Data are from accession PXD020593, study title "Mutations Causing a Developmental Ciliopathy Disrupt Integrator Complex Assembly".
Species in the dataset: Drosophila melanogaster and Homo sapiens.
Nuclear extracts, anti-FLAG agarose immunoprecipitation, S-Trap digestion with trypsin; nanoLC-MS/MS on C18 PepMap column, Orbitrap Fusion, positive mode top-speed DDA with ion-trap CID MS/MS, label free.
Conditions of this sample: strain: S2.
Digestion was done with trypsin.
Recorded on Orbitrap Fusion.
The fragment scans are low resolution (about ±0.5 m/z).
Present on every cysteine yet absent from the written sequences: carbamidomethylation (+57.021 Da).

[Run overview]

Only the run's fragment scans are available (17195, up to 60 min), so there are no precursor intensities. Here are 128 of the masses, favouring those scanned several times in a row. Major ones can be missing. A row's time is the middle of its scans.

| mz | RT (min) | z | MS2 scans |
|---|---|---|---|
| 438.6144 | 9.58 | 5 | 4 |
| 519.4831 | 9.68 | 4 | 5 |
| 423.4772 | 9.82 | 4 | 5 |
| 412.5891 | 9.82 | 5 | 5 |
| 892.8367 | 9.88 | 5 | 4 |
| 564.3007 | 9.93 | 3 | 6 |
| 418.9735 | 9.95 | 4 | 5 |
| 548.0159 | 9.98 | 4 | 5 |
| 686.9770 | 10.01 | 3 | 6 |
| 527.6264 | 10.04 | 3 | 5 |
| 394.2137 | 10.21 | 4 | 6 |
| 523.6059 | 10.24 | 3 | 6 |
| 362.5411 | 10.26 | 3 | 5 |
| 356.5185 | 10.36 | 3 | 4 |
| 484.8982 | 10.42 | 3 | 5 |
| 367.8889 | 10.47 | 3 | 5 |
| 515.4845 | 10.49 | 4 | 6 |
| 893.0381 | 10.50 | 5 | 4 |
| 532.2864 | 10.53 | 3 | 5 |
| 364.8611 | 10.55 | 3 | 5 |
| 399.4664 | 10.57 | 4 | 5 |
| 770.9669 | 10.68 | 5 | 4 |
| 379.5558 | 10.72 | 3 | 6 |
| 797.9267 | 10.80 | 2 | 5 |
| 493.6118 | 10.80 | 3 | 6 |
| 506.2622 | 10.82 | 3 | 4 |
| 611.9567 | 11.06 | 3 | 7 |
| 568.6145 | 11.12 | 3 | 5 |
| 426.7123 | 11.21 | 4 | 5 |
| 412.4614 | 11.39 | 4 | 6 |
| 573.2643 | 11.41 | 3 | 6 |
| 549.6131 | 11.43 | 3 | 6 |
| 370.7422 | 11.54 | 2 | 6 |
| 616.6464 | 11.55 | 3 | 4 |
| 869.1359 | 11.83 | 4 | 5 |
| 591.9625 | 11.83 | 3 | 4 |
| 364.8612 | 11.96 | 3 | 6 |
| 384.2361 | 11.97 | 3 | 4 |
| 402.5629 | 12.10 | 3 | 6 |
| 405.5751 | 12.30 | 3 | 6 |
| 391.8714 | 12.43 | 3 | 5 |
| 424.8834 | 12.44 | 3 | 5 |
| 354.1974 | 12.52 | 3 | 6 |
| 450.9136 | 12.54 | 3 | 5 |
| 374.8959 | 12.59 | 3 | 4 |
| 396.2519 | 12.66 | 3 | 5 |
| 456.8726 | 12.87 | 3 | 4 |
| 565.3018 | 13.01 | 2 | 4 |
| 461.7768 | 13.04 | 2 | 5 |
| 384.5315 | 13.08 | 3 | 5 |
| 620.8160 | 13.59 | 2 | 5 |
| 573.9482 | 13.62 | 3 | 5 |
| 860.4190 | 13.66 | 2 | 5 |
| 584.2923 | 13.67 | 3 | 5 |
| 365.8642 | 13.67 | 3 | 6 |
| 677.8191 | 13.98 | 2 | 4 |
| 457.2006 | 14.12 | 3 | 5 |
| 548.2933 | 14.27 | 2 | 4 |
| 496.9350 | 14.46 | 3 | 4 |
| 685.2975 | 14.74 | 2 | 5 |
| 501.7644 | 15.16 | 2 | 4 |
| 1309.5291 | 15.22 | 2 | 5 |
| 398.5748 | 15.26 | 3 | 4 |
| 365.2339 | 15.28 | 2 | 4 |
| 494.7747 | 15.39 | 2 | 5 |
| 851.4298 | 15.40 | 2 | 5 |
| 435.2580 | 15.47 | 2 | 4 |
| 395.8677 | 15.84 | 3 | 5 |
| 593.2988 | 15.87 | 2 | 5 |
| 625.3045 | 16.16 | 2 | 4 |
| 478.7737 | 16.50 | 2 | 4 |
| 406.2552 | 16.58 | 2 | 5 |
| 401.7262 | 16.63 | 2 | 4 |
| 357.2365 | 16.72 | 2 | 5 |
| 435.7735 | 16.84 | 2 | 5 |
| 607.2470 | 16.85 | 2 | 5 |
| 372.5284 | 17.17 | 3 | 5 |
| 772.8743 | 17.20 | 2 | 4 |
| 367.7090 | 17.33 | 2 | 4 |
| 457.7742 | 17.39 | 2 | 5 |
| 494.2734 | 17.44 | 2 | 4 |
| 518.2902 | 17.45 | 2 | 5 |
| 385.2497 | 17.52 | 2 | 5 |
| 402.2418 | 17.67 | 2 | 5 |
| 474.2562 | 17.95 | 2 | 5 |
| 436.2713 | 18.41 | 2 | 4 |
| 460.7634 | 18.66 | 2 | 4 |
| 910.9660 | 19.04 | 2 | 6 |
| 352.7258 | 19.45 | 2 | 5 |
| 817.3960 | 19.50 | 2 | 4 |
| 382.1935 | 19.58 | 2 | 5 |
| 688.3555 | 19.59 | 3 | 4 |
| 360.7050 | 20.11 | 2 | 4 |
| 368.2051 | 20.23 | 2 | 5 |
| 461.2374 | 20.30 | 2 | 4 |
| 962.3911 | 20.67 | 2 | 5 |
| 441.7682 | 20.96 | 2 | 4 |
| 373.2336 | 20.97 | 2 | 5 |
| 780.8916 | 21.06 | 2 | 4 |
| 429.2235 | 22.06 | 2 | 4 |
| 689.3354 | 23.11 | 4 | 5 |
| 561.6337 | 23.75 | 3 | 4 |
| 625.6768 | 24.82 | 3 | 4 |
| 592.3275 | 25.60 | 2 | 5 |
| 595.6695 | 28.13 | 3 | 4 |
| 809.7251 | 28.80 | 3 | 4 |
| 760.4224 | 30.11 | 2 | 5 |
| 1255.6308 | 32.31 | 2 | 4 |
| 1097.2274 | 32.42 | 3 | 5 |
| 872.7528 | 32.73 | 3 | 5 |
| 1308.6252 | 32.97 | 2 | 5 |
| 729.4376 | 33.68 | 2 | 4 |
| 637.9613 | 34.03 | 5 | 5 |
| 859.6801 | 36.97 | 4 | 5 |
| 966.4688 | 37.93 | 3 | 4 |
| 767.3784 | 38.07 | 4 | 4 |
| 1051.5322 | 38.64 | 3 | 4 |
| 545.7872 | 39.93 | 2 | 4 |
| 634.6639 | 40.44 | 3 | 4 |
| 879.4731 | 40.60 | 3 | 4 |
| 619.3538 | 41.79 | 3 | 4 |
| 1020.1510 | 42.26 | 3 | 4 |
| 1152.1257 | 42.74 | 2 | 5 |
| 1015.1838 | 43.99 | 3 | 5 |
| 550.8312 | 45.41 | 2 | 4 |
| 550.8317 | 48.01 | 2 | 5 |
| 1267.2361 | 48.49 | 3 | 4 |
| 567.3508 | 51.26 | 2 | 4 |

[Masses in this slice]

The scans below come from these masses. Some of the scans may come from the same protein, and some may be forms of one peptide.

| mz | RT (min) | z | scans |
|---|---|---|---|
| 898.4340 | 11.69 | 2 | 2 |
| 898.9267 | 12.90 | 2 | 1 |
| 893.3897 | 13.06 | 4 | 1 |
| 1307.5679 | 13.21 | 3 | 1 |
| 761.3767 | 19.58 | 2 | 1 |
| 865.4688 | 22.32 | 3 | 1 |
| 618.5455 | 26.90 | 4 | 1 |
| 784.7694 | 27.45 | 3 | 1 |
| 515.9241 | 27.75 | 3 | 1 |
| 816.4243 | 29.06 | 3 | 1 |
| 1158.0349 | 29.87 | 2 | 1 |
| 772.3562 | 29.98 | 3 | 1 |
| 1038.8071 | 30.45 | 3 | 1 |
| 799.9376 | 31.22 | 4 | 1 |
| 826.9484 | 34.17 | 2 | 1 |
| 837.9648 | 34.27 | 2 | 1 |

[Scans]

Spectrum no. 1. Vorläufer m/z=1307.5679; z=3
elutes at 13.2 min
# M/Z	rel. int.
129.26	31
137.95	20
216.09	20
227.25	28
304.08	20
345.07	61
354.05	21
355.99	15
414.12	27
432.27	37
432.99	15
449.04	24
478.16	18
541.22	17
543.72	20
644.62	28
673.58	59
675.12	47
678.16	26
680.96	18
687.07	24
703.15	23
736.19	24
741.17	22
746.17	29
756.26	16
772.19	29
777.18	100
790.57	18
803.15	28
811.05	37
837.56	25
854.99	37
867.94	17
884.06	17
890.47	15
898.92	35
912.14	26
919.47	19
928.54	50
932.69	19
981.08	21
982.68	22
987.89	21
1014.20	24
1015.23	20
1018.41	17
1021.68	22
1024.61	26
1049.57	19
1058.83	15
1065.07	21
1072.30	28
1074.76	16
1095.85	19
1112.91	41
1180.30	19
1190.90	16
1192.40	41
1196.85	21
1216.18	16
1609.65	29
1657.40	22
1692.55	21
Labelled peaks:
- 345.07: y3
- 432.27: y4
- 675.12: y7
- 746.17: y8
- 803.15: y9
- 890.47: y10
- 1018.41: y11
- 1192.40: y13
- 854.99: y18^2+
- 919.47: y19^2+
- 1196.85: y24^2+
- 304.08: b3
- 478.16: b5
- 414.12: y4-H2O
- 678.16: b14^2+ or a7
Peptide call: SSESSIDEHPAAGSSSPSQNQENNSNSSSQSGASGVSTPK
Conf.: 90%
Source protein: Uncharacterized protein, isoform B (Dmel\CG10600, B7YZX6)

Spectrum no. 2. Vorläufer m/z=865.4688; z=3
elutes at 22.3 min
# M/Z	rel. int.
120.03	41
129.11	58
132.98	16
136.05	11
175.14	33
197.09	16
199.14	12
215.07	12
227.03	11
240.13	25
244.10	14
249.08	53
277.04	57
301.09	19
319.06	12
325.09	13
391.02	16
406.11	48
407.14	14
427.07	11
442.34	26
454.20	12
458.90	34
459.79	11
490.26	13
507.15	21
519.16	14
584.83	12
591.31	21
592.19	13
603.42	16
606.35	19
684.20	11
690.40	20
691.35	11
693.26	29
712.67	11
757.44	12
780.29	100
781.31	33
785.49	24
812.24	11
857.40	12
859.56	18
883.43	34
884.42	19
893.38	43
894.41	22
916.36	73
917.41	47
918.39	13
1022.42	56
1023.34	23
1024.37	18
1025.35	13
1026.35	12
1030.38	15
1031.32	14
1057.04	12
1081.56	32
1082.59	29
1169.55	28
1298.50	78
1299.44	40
Labelled peaks:
- 883.43: y8
- 442.34: y8^2+
- 1081.56: y10
- 606.35: y11^2+
- 1169.55: y21^2+
- 454.20: b4
- 584.83: b10^2+
- 693.26: b12^2+
- 757.44: b13^2+
- 129.11: y1-H2O
- 240.13: b2-H2O
- 859.56: precursor-H2O^3+
- 884.42: y8 13C
Peptide call: KEPVETKQEVDTEPTPVLSNLIK
Conf.: 90%
Source protein: Uncharacterized protein, isoform B (Dmel\CG10600, B7YZX6)

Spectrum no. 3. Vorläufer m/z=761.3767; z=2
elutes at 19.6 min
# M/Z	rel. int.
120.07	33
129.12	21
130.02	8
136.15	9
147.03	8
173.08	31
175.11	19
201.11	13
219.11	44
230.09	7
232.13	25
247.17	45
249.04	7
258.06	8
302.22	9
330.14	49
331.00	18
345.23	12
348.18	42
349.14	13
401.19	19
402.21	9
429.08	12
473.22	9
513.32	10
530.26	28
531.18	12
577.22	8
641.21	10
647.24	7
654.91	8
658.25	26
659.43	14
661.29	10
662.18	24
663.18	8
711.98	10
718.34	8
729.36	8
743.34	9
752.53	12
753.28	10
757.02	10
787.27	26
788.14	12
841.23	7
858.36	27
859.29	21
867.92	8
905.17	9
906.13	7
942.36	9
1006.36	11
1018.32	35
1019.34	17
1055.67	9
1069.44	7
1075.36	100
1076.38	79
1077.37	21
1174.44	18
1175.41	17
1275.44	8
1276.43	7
Labelled peaks:
- 175.11: y1
- 232.13: y2
- 345.23: y3
- 473.22: y4
- 530.26: y5
- 658.25: y6
- 787.27: y7
- 858.36: y8
- 1018.32: y9
- 1075.36: y10
- 1174.44: y11
- 1275.44: y12
- 711.98: y13^2+
- 247.17: b2
- 348.18: b3
- 641.21: y6-NH3
- 841.23: y8-NH3
- 230.09: b2-NH3
- 330.14: b3-H2O
- 429.08: b4-H2O
- 647.24: b6-NH3
- 219.11: a2
- 752.53: precursor-H2O^2+
- 120.07: imm(F)
- 531.18: y5 13C
- 659.43: y6 13C
- 788.14: y7 13C
- 1019.34: y9 13C
- 1076.38: y10 13C
- 1175.41: y11 13C
- 1276.43: y12 13C
Peptide call: VFTVGCAEQGQLGR
Conf.: 99%
Source protein: Regulator of chromosome condensation (Rcc1, P25171)

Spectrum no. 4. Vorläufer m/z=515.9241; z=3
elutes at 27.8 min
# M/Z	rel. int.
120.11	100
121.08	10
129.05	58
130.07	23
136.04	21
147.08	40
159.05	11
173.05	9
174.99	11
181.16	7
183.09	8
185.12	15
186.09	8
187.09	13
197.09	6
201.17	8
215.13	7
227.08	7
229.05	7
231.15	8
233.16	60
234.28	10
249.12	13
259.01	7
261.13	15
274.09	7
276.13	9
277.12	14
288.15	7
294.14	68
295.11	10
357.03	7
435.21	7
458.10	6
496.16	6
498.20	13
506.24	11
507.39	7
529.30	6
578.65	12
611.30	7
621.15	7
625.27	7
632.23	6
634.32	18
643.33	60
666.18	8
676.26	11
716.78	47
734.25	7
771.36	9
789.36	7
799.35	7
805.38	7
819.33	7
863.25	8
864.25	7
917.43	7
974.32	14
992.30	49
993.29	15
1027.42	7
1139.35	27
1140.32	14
Labelled peaks:
- 147.08: y1
- 294.14: y2
- 496.16: y4
- 799.35: y6
- 1027.42: y8
- 578.65: y9^2+
- 716.78: y11^2+
- 261.13: b2
- 632.23: b5
- 129.05: y1-H2O
- 276.13: y2-H2O
- 277.12: y2-NH3
- 625.27: y5-H2O
- 634.32: y10-H2O^2+
- 233.16: a2
- 643.33: y5 or y10^2+
- 120.11: imm(F)
Peptide call: LFEELDRFSDFK
Conf.: 99%
Source protein: Borealin (borr, Q9VLD6)

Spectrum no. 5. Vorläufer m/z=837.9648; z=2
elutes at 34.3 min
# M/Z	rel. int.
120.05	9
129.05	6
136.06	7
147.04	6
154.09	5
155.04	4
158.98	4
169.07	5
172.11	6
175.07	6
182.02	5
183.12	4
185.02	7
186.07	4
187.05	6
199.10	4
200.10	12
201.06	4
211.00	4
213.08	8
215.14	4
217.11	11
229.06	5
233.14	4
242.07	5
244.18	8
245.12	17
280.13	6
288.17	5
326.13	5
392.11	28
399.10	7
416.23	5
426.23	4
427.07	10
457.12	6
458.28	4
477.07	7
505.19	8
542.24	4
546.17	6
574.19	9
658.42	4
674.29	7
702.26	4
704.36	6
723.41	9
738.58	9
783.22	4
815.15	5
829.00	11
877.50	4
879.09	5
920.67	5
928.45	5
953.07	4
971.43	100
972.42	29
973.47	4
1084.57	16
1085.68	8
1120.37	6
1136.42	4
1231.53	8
Labelled peaks:
- 175.07: y1
- 288.17: y2
- 674.29: y6
- 971.43: y9
- 1084.57: y10
- 1231.53: y11
- 738.58: y13^2+
- 200.10: b2
- 704.36: b6
- 399.10: y3-H2O
- 182.02: b2-H2O
- 280.13: b3-NH3
- 426.23: b4-H2O
- 427.07: b4-NH3
- 574.19: b5-NH3
- 783.22: b7-H2O
- 172.11: a2
- 416.23: a4
- 829.00: precursor-H2O^2+
- 120.05: imm(F)
- 972.42: y9 13C
- 1085.68: y10 13C
Peptide call: QAPFFLPTVSGLELR
Conf.: 99%
Source protein: SD06427p (CG9799, Q960D6)

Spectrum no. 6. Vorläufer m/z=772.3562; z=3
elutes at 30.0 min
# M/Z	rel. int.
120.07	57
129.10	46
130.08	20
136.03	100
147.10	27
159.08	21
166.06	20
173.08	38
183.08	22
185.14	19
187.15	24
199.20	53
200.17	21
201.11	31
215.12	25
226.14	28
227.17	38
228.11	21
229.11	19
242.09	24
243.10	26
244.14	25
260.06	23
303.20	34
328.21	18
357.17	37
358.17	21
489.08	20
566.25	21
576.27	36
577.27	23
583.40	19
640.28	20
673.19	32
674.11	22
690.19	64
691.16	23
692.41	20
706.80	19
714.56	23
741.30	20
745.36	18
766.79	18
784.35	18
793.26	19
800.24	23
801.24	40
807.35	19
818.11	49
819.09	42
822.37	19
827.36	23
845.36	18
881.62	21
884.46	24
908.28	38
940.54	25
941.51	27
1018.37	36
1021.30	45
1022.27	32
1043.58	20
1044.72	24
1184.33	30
Labelled peaks:
- 303.20: y3
- 489.08: y5
- 576.27: y6
- 690.19: y7
- 818.11: y8
- 1018.37: y10
- 566.25: y11^2+
- 793.26: b6
- 908.28: b7
- 1021.30: b8
- 1184.33: b9
- 673.19: y7-NH3
- 800.24: y8-H2O
- 801.24: y8-NH3
- 640.28: b10-H2O^2+
- 940.54: b16-H2O^2+
- 136.03: imm(Y)
- 691.16: y7 13C
- 1022.27: b8 13C
Peptide call: DVDHYYDLYLSLQNSADAGR
Conf.: 99%
Source protein: Inhibitor of growth protein (Dmel\CG7379, Q9VEF5)

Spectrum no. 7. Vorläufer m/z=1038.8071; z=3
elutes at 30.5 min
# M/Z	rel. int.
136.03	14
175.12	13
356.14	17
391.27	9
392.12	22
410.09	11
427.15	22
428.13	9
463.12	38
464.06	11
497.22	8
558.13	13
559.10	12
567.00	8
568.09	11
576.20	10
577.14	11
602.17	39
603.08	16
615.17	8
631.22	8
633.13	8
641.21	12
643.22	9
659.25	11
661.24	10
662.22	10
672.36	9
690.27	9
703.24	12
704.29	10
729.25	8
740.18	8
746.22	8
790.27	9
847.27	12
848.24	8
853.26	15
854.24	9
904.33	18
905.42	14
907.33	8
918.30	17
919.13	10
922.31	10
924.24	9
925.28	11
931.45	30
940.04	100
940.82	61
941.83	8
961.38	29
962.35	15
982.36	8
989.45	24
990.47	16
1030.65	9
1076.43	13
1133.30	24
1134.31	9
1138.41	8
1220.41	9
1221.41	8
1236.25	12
Labelled peaks:
- 175.12: y1
- 602.17: y5
- 703.24: y6
- 790.27: y7
- 847.27: y8
- 904.33: y9
- 961.38: y10
- 1076.43: y11
- 1133.30: y12
- 1220.41: y13
- 661.24: y14^2+
- 940.04: y20^2+
- 989.45: y21^2+
- 392.12: b3
- 463.12: b4
- 576.20: b5
- 633.13: b6
- 690.27: b7
- 853.26: b8
- 924.24: b9
- 615.17: b6-H2O
- 907.33: b9-NH3
- 982.36: b21-H2O^2+
- 136.03: imm(Y)
- 464.06: b4 13C
- 603.08: y5 13C
- 848.24: y8 13C
- 854.24: b8 13C
- 962.35: y10 13C
- 1134.31: y12 13C
- 1221.41: y13 13C
Peptide call: DLYALGGYAGGVVPGSNAMTSGN(+0.98)GGGSTPNSER
Conf.: 90%
Source protein: Inhibitor of growth protein (Dmel\CG7379, Q9VEF5)

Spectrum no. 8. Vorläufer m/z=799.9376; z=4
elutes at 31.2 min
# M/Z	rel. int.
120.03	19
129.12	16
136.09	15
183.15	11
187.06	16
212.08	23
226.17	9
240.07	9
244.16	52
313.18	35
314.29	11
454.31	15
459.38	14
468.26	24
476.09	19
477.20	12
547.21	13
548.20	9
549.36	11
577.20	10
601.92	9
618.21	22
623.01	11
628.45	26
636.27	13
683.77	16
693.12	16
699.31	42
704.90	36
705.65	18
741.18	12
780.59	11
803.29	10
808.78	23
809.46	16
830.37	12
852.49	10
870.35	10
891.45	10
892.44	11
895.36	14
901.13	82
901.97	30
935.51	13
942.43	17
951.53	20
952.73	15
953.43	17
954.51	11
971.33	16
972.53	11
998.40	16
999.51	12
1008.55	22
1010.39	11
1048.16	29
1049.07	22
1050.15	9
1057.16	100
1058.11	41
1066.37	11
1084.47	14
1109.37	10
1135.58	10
Labelled peaks:
- 244.16: y2
- 454.31: y4
- 998.40: y10
- 1135.58: y11
- 809.46: y16^2+
- 852.49: y17^2+
- 901.13: y18^2+
- 951.53: y19^2+
- 1008.55: y20^2+
- 1057.16: y21^2+
- 636.27: b7
- 971.33: b10
- 1084.47: b11
- 129.12: y1-H2O
- 226.17: y2-H2O
- 547.21: b6-H2O
- 953.43: b10-H2O
- 699.31: y21-H2O^3+ or b14^2+
- 120.03: imm(F)
- 954.51: b10-H2O 13C
- 999.51: y10 13C
Peptide call: EPVPAAAFTSLPNTPSPLISAHSTLATAPIPK
Conf.: 90%
Source protein: Uncharacterized protein, isoform B (Dmel\CG10600, B7YZX6)

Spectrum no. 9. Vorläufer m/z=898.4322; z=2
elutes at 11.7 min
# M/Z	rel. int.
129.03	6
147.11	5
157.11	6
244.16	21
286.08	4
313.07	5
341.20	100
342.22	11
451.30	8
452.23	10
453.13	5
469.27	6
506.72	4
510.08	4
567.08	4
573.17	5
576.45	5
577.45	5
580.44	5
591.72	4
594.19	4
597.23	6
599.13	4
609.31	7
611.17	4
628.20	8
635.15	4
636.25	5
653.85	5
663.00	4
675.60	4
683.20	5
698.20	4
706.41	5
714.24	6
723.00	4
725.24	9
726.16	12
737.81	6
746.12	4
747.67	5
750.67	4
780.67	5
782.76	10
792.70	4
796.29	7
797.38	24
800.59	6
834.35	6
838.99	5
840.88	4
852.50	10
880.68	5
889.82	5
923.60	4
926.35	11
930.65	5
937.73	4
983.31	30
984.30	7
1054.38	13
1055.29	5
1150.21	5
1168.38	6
Labelled peaks:
- 147.11: y1
- 244.16: y2
- 341.20: y3
- 469.27: y4
- 597.23: y5
- 726.16: y6
- 797.38: y7
- 926.35: y8
- 983.31: y9
- 1054.38: y10
- 1168.38: y11
- 286.08: b3
- 628.20: b6
- 129.03: y1-H2O
- 451.30: y4-H2O
- 452.23: y4-NH3
- 611.17: b6-NH3
- 725.24: b7-NH3
- 796.29: b8-NH3
- 852.50: b9-H2O
- 157.11: a2
- 714.24: a7
- 984.30: y9 13C
- 1055.29: y10 13C
Peptide call: ALTNNNNAGEAEQQPPK
Conf.: 99%
Source protein: Regulator of chromosome condensation (Rcc1, P25171)

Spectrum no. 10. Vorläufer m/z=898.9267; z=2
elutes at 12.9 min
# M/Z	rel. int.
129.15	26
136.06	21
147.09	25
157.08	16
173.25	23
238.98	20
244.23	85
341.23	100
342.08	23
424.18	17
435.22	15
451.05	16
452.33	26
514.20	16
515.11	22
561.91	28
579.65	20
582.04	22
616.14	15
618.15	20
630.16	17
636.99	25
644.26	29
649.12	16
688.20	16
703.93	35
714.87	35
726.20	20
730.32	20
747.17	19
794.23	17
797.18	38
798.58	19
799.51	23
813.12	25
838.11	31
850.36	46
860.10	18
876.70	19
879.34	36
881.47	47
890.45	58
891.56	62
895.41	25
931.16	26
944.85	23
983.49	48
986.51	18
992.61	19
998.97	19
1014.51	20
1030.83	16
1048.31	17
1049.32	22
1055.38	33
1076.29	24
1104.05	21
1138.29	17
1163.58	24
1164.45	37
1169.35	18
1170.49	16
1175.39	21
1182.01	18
Labelled peaks:
- 147.09: y1
- 244.23: y2
- 341.23: y3
- 983.49: y9
- 514.20: b5
- 129.15: y1-H2O
- 157.08: a2
Peptide call: ALTNNNN(+0.98)AGEAEQQPPK
Conf.: 45%
Other contenders: ALTNN(+0.98)NNAGEAEQQPPK [20%]; ALTNNN(+0.98)NAGEAEQQPPK [15%]; ALTN(+0.98)NNNAGEAEQQPPK [10%]
Localization is not certain.
Source protein: Regulator of chromosome condensation (Rcc1, P25171)

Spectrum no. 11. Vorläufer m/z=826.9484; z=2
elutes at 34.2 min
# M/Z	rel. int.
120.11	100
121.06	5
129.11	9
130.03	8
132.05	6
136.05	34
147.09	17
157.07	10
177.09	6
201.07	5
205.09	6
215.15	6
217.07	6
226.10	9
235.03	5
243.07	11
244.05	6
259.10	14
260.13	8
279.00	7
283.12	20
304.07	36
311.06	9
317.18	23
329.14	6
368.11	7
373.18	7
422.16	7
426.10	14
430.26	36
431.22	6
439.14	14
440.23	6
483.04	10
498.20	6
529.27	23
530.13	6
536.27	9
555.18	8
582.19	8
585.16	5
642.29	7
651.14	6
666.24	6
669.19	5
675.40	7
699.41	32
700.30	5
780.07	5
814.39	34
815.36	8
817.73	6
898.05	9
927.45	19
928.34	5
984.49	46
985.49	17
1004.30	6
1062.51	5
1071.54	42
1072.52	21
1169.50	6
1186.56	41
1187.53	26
Labelled peaks:
- 147.09: y1
- 260.13: y2
- 317.18: y3
- 430.26: y4
- 529.27: y5
- 642.29: y6
- 699.41: y7
- 814.39: y8
- 927.45: y9
- 984.49: y10
- 1071.54: y11
- 536.27: y11^2+
- 1186.56: y12
- 675.40: y13^2+
- 157.07: b2
- 304.07: b3
- 582.19: b5
- 669.19: b6
- 243.07: y2-NH3
- 1169.50: y12-NH3
- 666.24: y13-H2O^2+
- 651.14: b6-H2O
- 439.14: a4
- 129.11: a2 or y1-H2O
- 120.11: imm(F)
- 136.05: imm(Y)
- 431.22: y4 13C
- 530.13: y5 13C
- 700.30: y7 13C
- 815.36: y8 13C
- 928.34: y9 13C
- 985.49: y10 13C
- 1072.52: y11 13C
- 1187.53: y12 13C
Peptide call: VGFYDSGLDGIVLGIK
Conf.: 99%
Source protein: RNA polymerase I subunit F (Polr1F, Q9VM72)

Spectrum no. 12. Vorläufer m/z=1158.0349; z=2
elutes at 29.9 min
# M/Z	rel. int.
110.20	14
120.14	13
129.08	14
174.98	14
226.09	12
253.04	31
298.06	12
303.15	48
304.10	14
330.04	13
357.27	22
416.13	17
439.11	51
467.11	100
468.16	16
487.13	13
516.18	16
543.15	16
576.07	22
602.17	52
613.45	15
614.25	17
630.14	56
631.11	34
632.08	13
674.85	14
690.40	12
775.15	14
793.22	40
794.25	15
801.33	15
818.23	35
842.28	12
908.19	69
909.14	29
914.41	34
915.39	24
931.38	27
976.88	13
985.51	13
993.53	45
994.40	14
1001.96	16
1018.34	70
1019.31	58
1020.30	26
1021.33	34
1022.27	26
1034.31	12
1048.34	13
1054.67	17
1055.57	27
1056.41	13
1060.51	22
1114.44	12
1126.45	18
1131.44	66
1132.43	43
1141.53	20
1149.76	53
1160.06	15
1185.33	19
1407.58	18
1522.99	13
Same neutral mass as scan 6, at another charge and at about the same time. Recurring here: that scan's b6, b7, b8, y3, y6, y8 and y10.
Labelled peaks:
- 174.98: y1
- 303.15: y3
- 576.07: y6
- 818.23: y8
- 931.38: y9
- 1018.34: y10
- 1131.44: y11
- 1407.58: y13
- 993.53: y17^2+
- 330.04: b3
- 467.11: b4
- 630.14: b5
- 793.22: b6
- 908.19: b7
- 1021.33: b8
- 801.33: y8-NH3
- 1114.44: y11-NH3
- 775.15: b6-H2O
- 439.11: a4
- 602.17: a5
- 1149.76: precursor-NH3^2+
- 468.16: b4 13C
- 794.25: b6 13C
- 909.14: b7 13C
- 1019.31: y10 13C
- 1022.27: b8 13C
- 1132.43: y11 13C
Peptide call: DVDHYYDLYLSLQNSADAGR
Conf.: 99%
Source protein: Inhibitor of growth protein (Dmel\CG7379, Q9VEF5)

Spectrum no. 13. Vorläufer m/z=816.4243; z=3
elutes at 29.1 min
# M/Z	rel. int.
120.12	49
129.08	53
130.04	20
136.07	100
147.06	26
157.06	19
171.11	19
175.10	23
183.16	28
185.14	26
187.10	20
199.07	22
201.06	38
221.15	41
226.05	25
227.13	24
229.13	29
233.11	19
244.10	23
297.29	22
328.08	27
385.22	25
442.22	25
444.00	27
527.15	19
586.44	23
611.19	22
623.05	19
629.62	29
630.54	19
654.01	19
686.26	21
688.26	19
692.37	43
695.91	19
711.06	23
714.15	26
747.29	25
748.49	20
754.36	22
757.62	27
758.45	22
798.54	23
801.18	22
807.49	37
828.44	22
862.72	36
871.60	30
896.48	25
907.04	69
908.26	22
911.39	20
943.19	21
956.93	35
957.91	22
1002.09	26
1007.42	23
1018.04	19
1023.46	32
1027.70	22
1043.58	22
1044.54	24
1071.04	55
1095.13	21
Labelled peaks:
- 175.10: y1
- 385.22: y3
- 896.48: y8
- 1043.58: y9
- 586.44: y10^2+
- 692.37: y12^2+
- 871.60: y15^2+
- 907.04: y16^2+
- 956.93: y17^2+
- 1071.04: y19^2+
- 221.15: b2
- 157.06: y1-H2O
- 688.26: b7-H2O
- 807.49: y14^2+ or y7-H2O
- 120.12: imm(F)
- 136.07: imm(Y)
Peptide call: YGSPMVAQVMPDKFANVNIPIR
Conf.: 99%
Source protein: Borealin (borr, Q9VLD6)

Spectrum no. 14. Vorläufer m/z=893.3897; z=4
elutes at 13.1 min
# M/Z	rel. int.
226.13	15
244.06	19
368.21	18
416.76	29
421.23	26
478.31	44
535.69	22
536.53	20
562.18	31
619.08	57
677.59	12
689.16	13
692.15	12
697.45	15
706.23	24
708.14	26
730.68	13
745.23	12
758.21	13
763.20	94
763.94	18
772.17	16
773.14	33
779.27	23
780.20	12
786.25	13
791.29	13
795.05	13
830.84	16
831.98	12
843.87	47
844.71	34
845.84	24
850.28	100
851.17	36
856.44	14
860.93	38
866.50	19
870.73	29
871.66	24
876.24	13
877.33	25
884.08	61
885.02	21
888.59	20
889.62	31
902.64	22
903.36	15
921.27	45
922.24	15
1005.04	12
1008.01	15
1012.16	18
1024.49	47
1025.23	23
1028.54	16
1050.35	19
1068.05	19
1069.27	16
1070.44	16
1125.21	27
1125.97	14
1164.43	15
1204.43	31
Labelled peaks:
- 562.18: y6
- 619.08: y7
- 706.23: y8
- 763.20: y9
- 850.28: y10
- 921.27: y11
- 1050.35: y12
- 1164.43: y13
- 421.23: b7^2+
- 478.31: b8^2+
- 535.69: b9^2+
- 1024.49: b19^2+
- 1068.05: b20^2+
- 1125.21: b21^2+
- 1204.43: b23^2+
- 689.16: y8-NH3
- 745.23: y9-H2O
- 884.08: y19^2+ or b25^3+
- 851.17: y10 13C
- 922.24: y11 13C
Peptide call: RRNESVVNN(+0.98)GSSLEM(+15.99)GGNESNSANEASGSGGGSGER
Conf.: 90%
Other contenders: RRNESVVN(+0.98)NGSSLEM(+15.99)GGNESNSANEASGSGGGSGER [5%]
Localization is not certain.
Source protein: Inhibitor of growth protein (Dmel\CG7379, Q9VEF5)

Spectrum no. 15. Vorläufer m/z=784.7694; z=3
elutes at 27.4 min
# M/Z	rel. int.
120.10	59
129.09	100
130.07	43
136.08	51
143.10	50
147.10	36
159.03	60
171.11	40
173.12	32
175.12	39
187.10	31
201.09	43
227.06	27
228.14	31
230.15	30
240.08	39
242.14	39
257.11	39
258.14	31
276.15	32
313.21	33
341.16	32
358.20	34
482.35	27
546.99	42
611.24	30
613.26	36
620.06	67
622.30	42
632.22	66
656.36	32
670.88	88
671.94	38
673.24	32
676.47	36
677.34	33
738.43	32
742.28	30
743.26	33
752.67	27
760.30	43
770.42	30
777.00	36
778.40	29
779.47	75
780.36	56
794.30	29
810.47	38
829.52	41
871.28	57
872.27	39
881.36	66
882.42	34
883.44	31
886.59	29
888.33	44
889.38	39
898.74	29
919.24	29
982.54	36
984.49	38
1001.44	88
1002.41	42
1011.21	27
Labelled peaks:
- 147.10: y1
- 276.15: y2
- 632.22: y6
- 760.30: y7
- 888.33: y8
- 1001.44: y9
- 622.30: y11^2+
- 171.11: b2
- 228.14: b3
- 341.16: b4
- 810.47: b8
- 881.36: b9
- 620.06: b12^2+
- 676.47: b13^2+
- 143.10: a2
- 611.24: b12-NH3^2+ or b12-H2O^2+
- 982.54: b10 or b19^2+
- 882.42: b9 13C
- 1002.41: y9 13C
Peptide call: AVGLKPMLATQQLLQQGADIEK
Conf.: 99%
Source protein: Toutatis, isoform E (tou, A8DYA3)

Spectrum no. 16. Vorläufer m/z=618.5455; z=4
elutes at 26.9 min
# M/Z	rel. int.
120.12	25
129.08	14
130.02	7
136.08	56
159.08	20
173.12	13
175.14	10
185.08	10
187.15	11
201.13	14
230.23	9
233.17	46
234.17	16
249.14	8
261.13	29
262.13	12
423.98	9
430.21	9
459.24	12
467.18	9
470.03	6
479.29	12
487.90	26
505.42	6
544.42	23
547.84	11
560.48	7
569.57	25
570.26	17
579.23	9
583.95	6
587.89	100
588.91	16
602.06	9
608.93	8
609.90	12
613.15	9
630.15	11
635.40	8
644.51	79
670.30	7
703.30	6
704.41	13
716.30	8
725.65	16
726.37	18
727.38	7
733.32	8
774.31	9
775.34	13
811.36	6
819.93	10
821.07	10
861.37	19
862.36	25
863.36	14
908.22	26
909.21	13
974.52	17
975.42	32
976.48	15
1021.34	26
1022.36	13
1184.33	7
Relative to scan 12, the neutral mass is about 156.10 Da heavier. The peaks in common include that scan's b4, b5, b7, b8 and y1. Shifted by that mass: that scan's y3 to 459.24 (y4 here), y8 to 974.52 (y9 here).
Labelled peaks:
- 175.14: y1
- 459.24: y4
- 230.23: y4^2+
- 974.52: y9
- 487.90: y9^2+
- 544.42: y10^2+
- 587.89: y11^2+
- 644.51: y12^2+
- 430.21: y12^3+
- 726.37: y13^2+
- 560.48: y15^3+
- 467.18: b4
- 630.15: b5
- 908.22: b7
- 1021.34: b8
- 1184.33: b9
- 635.40: y12-H2O^2+
- 775.34: b6-H2O
- 861.37: b14-H2O^2+
- 187.15: a2
- 136.08: imm(Y)
- 909.21: b7 13C
- 1022.36: b8 13C
Peptide call: DVDHYYDLYLSLQNSADAGRR
Conf.: 99%
Source protein: Inhibitor of growth protein (Dmel\CG7379, Q9VEF5)

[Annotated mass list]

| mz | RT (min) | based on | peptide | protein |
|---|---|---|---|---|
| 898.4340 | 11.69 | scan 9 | ALTNNNNAGEAEQQPPK | Rcc1 |
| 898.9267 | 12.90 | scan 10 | ALTNNNN(+0.98)AGEAEQQPPK (site uncertain) | Rcc1 |
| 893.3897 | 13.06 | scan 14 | RRNESVVNN(+0.98)GSSLEM(+15.99)GGNESNSANEASGSGGGSGER (site uncertain) | Inhibitor of growth protein (Q9VEF5) |
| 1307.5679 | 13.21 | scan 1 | SSESSIDEHPAAGSSSPSQNQENNSNSSSQSGASGVSTPK | Uncharacterized protein, isoform B (B7YZX6) |
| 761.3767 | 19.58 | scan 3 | VFTVGCAEQGQLGR | Rcc1 |
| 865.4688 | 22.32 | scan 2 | KEPVETKQEVDTEPTPVLSNLIK | Uncharacterized protein, isoform B (B7YZX6) |
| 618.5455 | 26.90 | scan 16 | DVDHYYDLYLSLQNSADAGRR | Inhibitor of growth protein (Q9VEF5) |
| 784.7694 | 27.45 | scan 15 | AVGLKPMLATQQLLQQGADIEK | tou |
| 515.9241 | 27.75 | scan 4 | LFEELDRFSDFK | borr |
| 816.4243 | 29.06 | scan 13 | YGSPMVAQVMPDKFANVNIPIR | borr |
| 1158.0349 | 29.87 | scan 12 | DVDHYYDLYLSLQNSADAGR | Inhibitor of growth protein (Q9VEF5) |
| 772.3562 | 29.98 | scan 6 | DVDHYYDLYLSLQNSADAGR | Inhibitor of growth protein (Q9VEF5) |
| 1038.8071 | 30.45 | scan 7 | DLYALGGYAGGVVPGSNAMTSGN(+0.98)GGGSTPNSER | Inhibitor of growth protein (Q9VEF5) |
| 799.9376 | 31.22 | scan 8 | EPVPAAAFTSLPNTPSPLISAHSTLATAPIPK | Uncharacterized protein, isoform B (B7YZX6) |
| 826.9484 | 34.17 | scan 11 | VGFYDSGLDGIVLGIK | Polr1F |
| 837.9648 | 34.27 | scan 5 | QAPFFLPTVSGLELR | SD06427p (Q960D6) |

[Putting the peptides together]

- Scans 1, 2 and 8: 3 peptides of Uncharacterized protein, isoform B (Dmel\CG10600, B7YZX6). These scans cover residues 355-377, 950-989 and 1216-1247 of its 1406 residues.
- Scans 3, 9 and 10: 2 peptides of Regulator of chromosome condensation (Rcc1, P25171). These scans cover residues 6-22 and 199-212 of its 547 residues.
- Scans 4 and 13: 2 peptides of Borealin (borr, Q9VLD6). These scans cover residues 74-85 and 242-263 of its 315 residues.
- Scans 6, 7, 12, 14 and 16: 4 peptides of Inhibitor of growth protein (Dmel\CG7379, Q9VEF5). These scans cover residues 52-72, 169-201 and 235-270 of its 433 residues.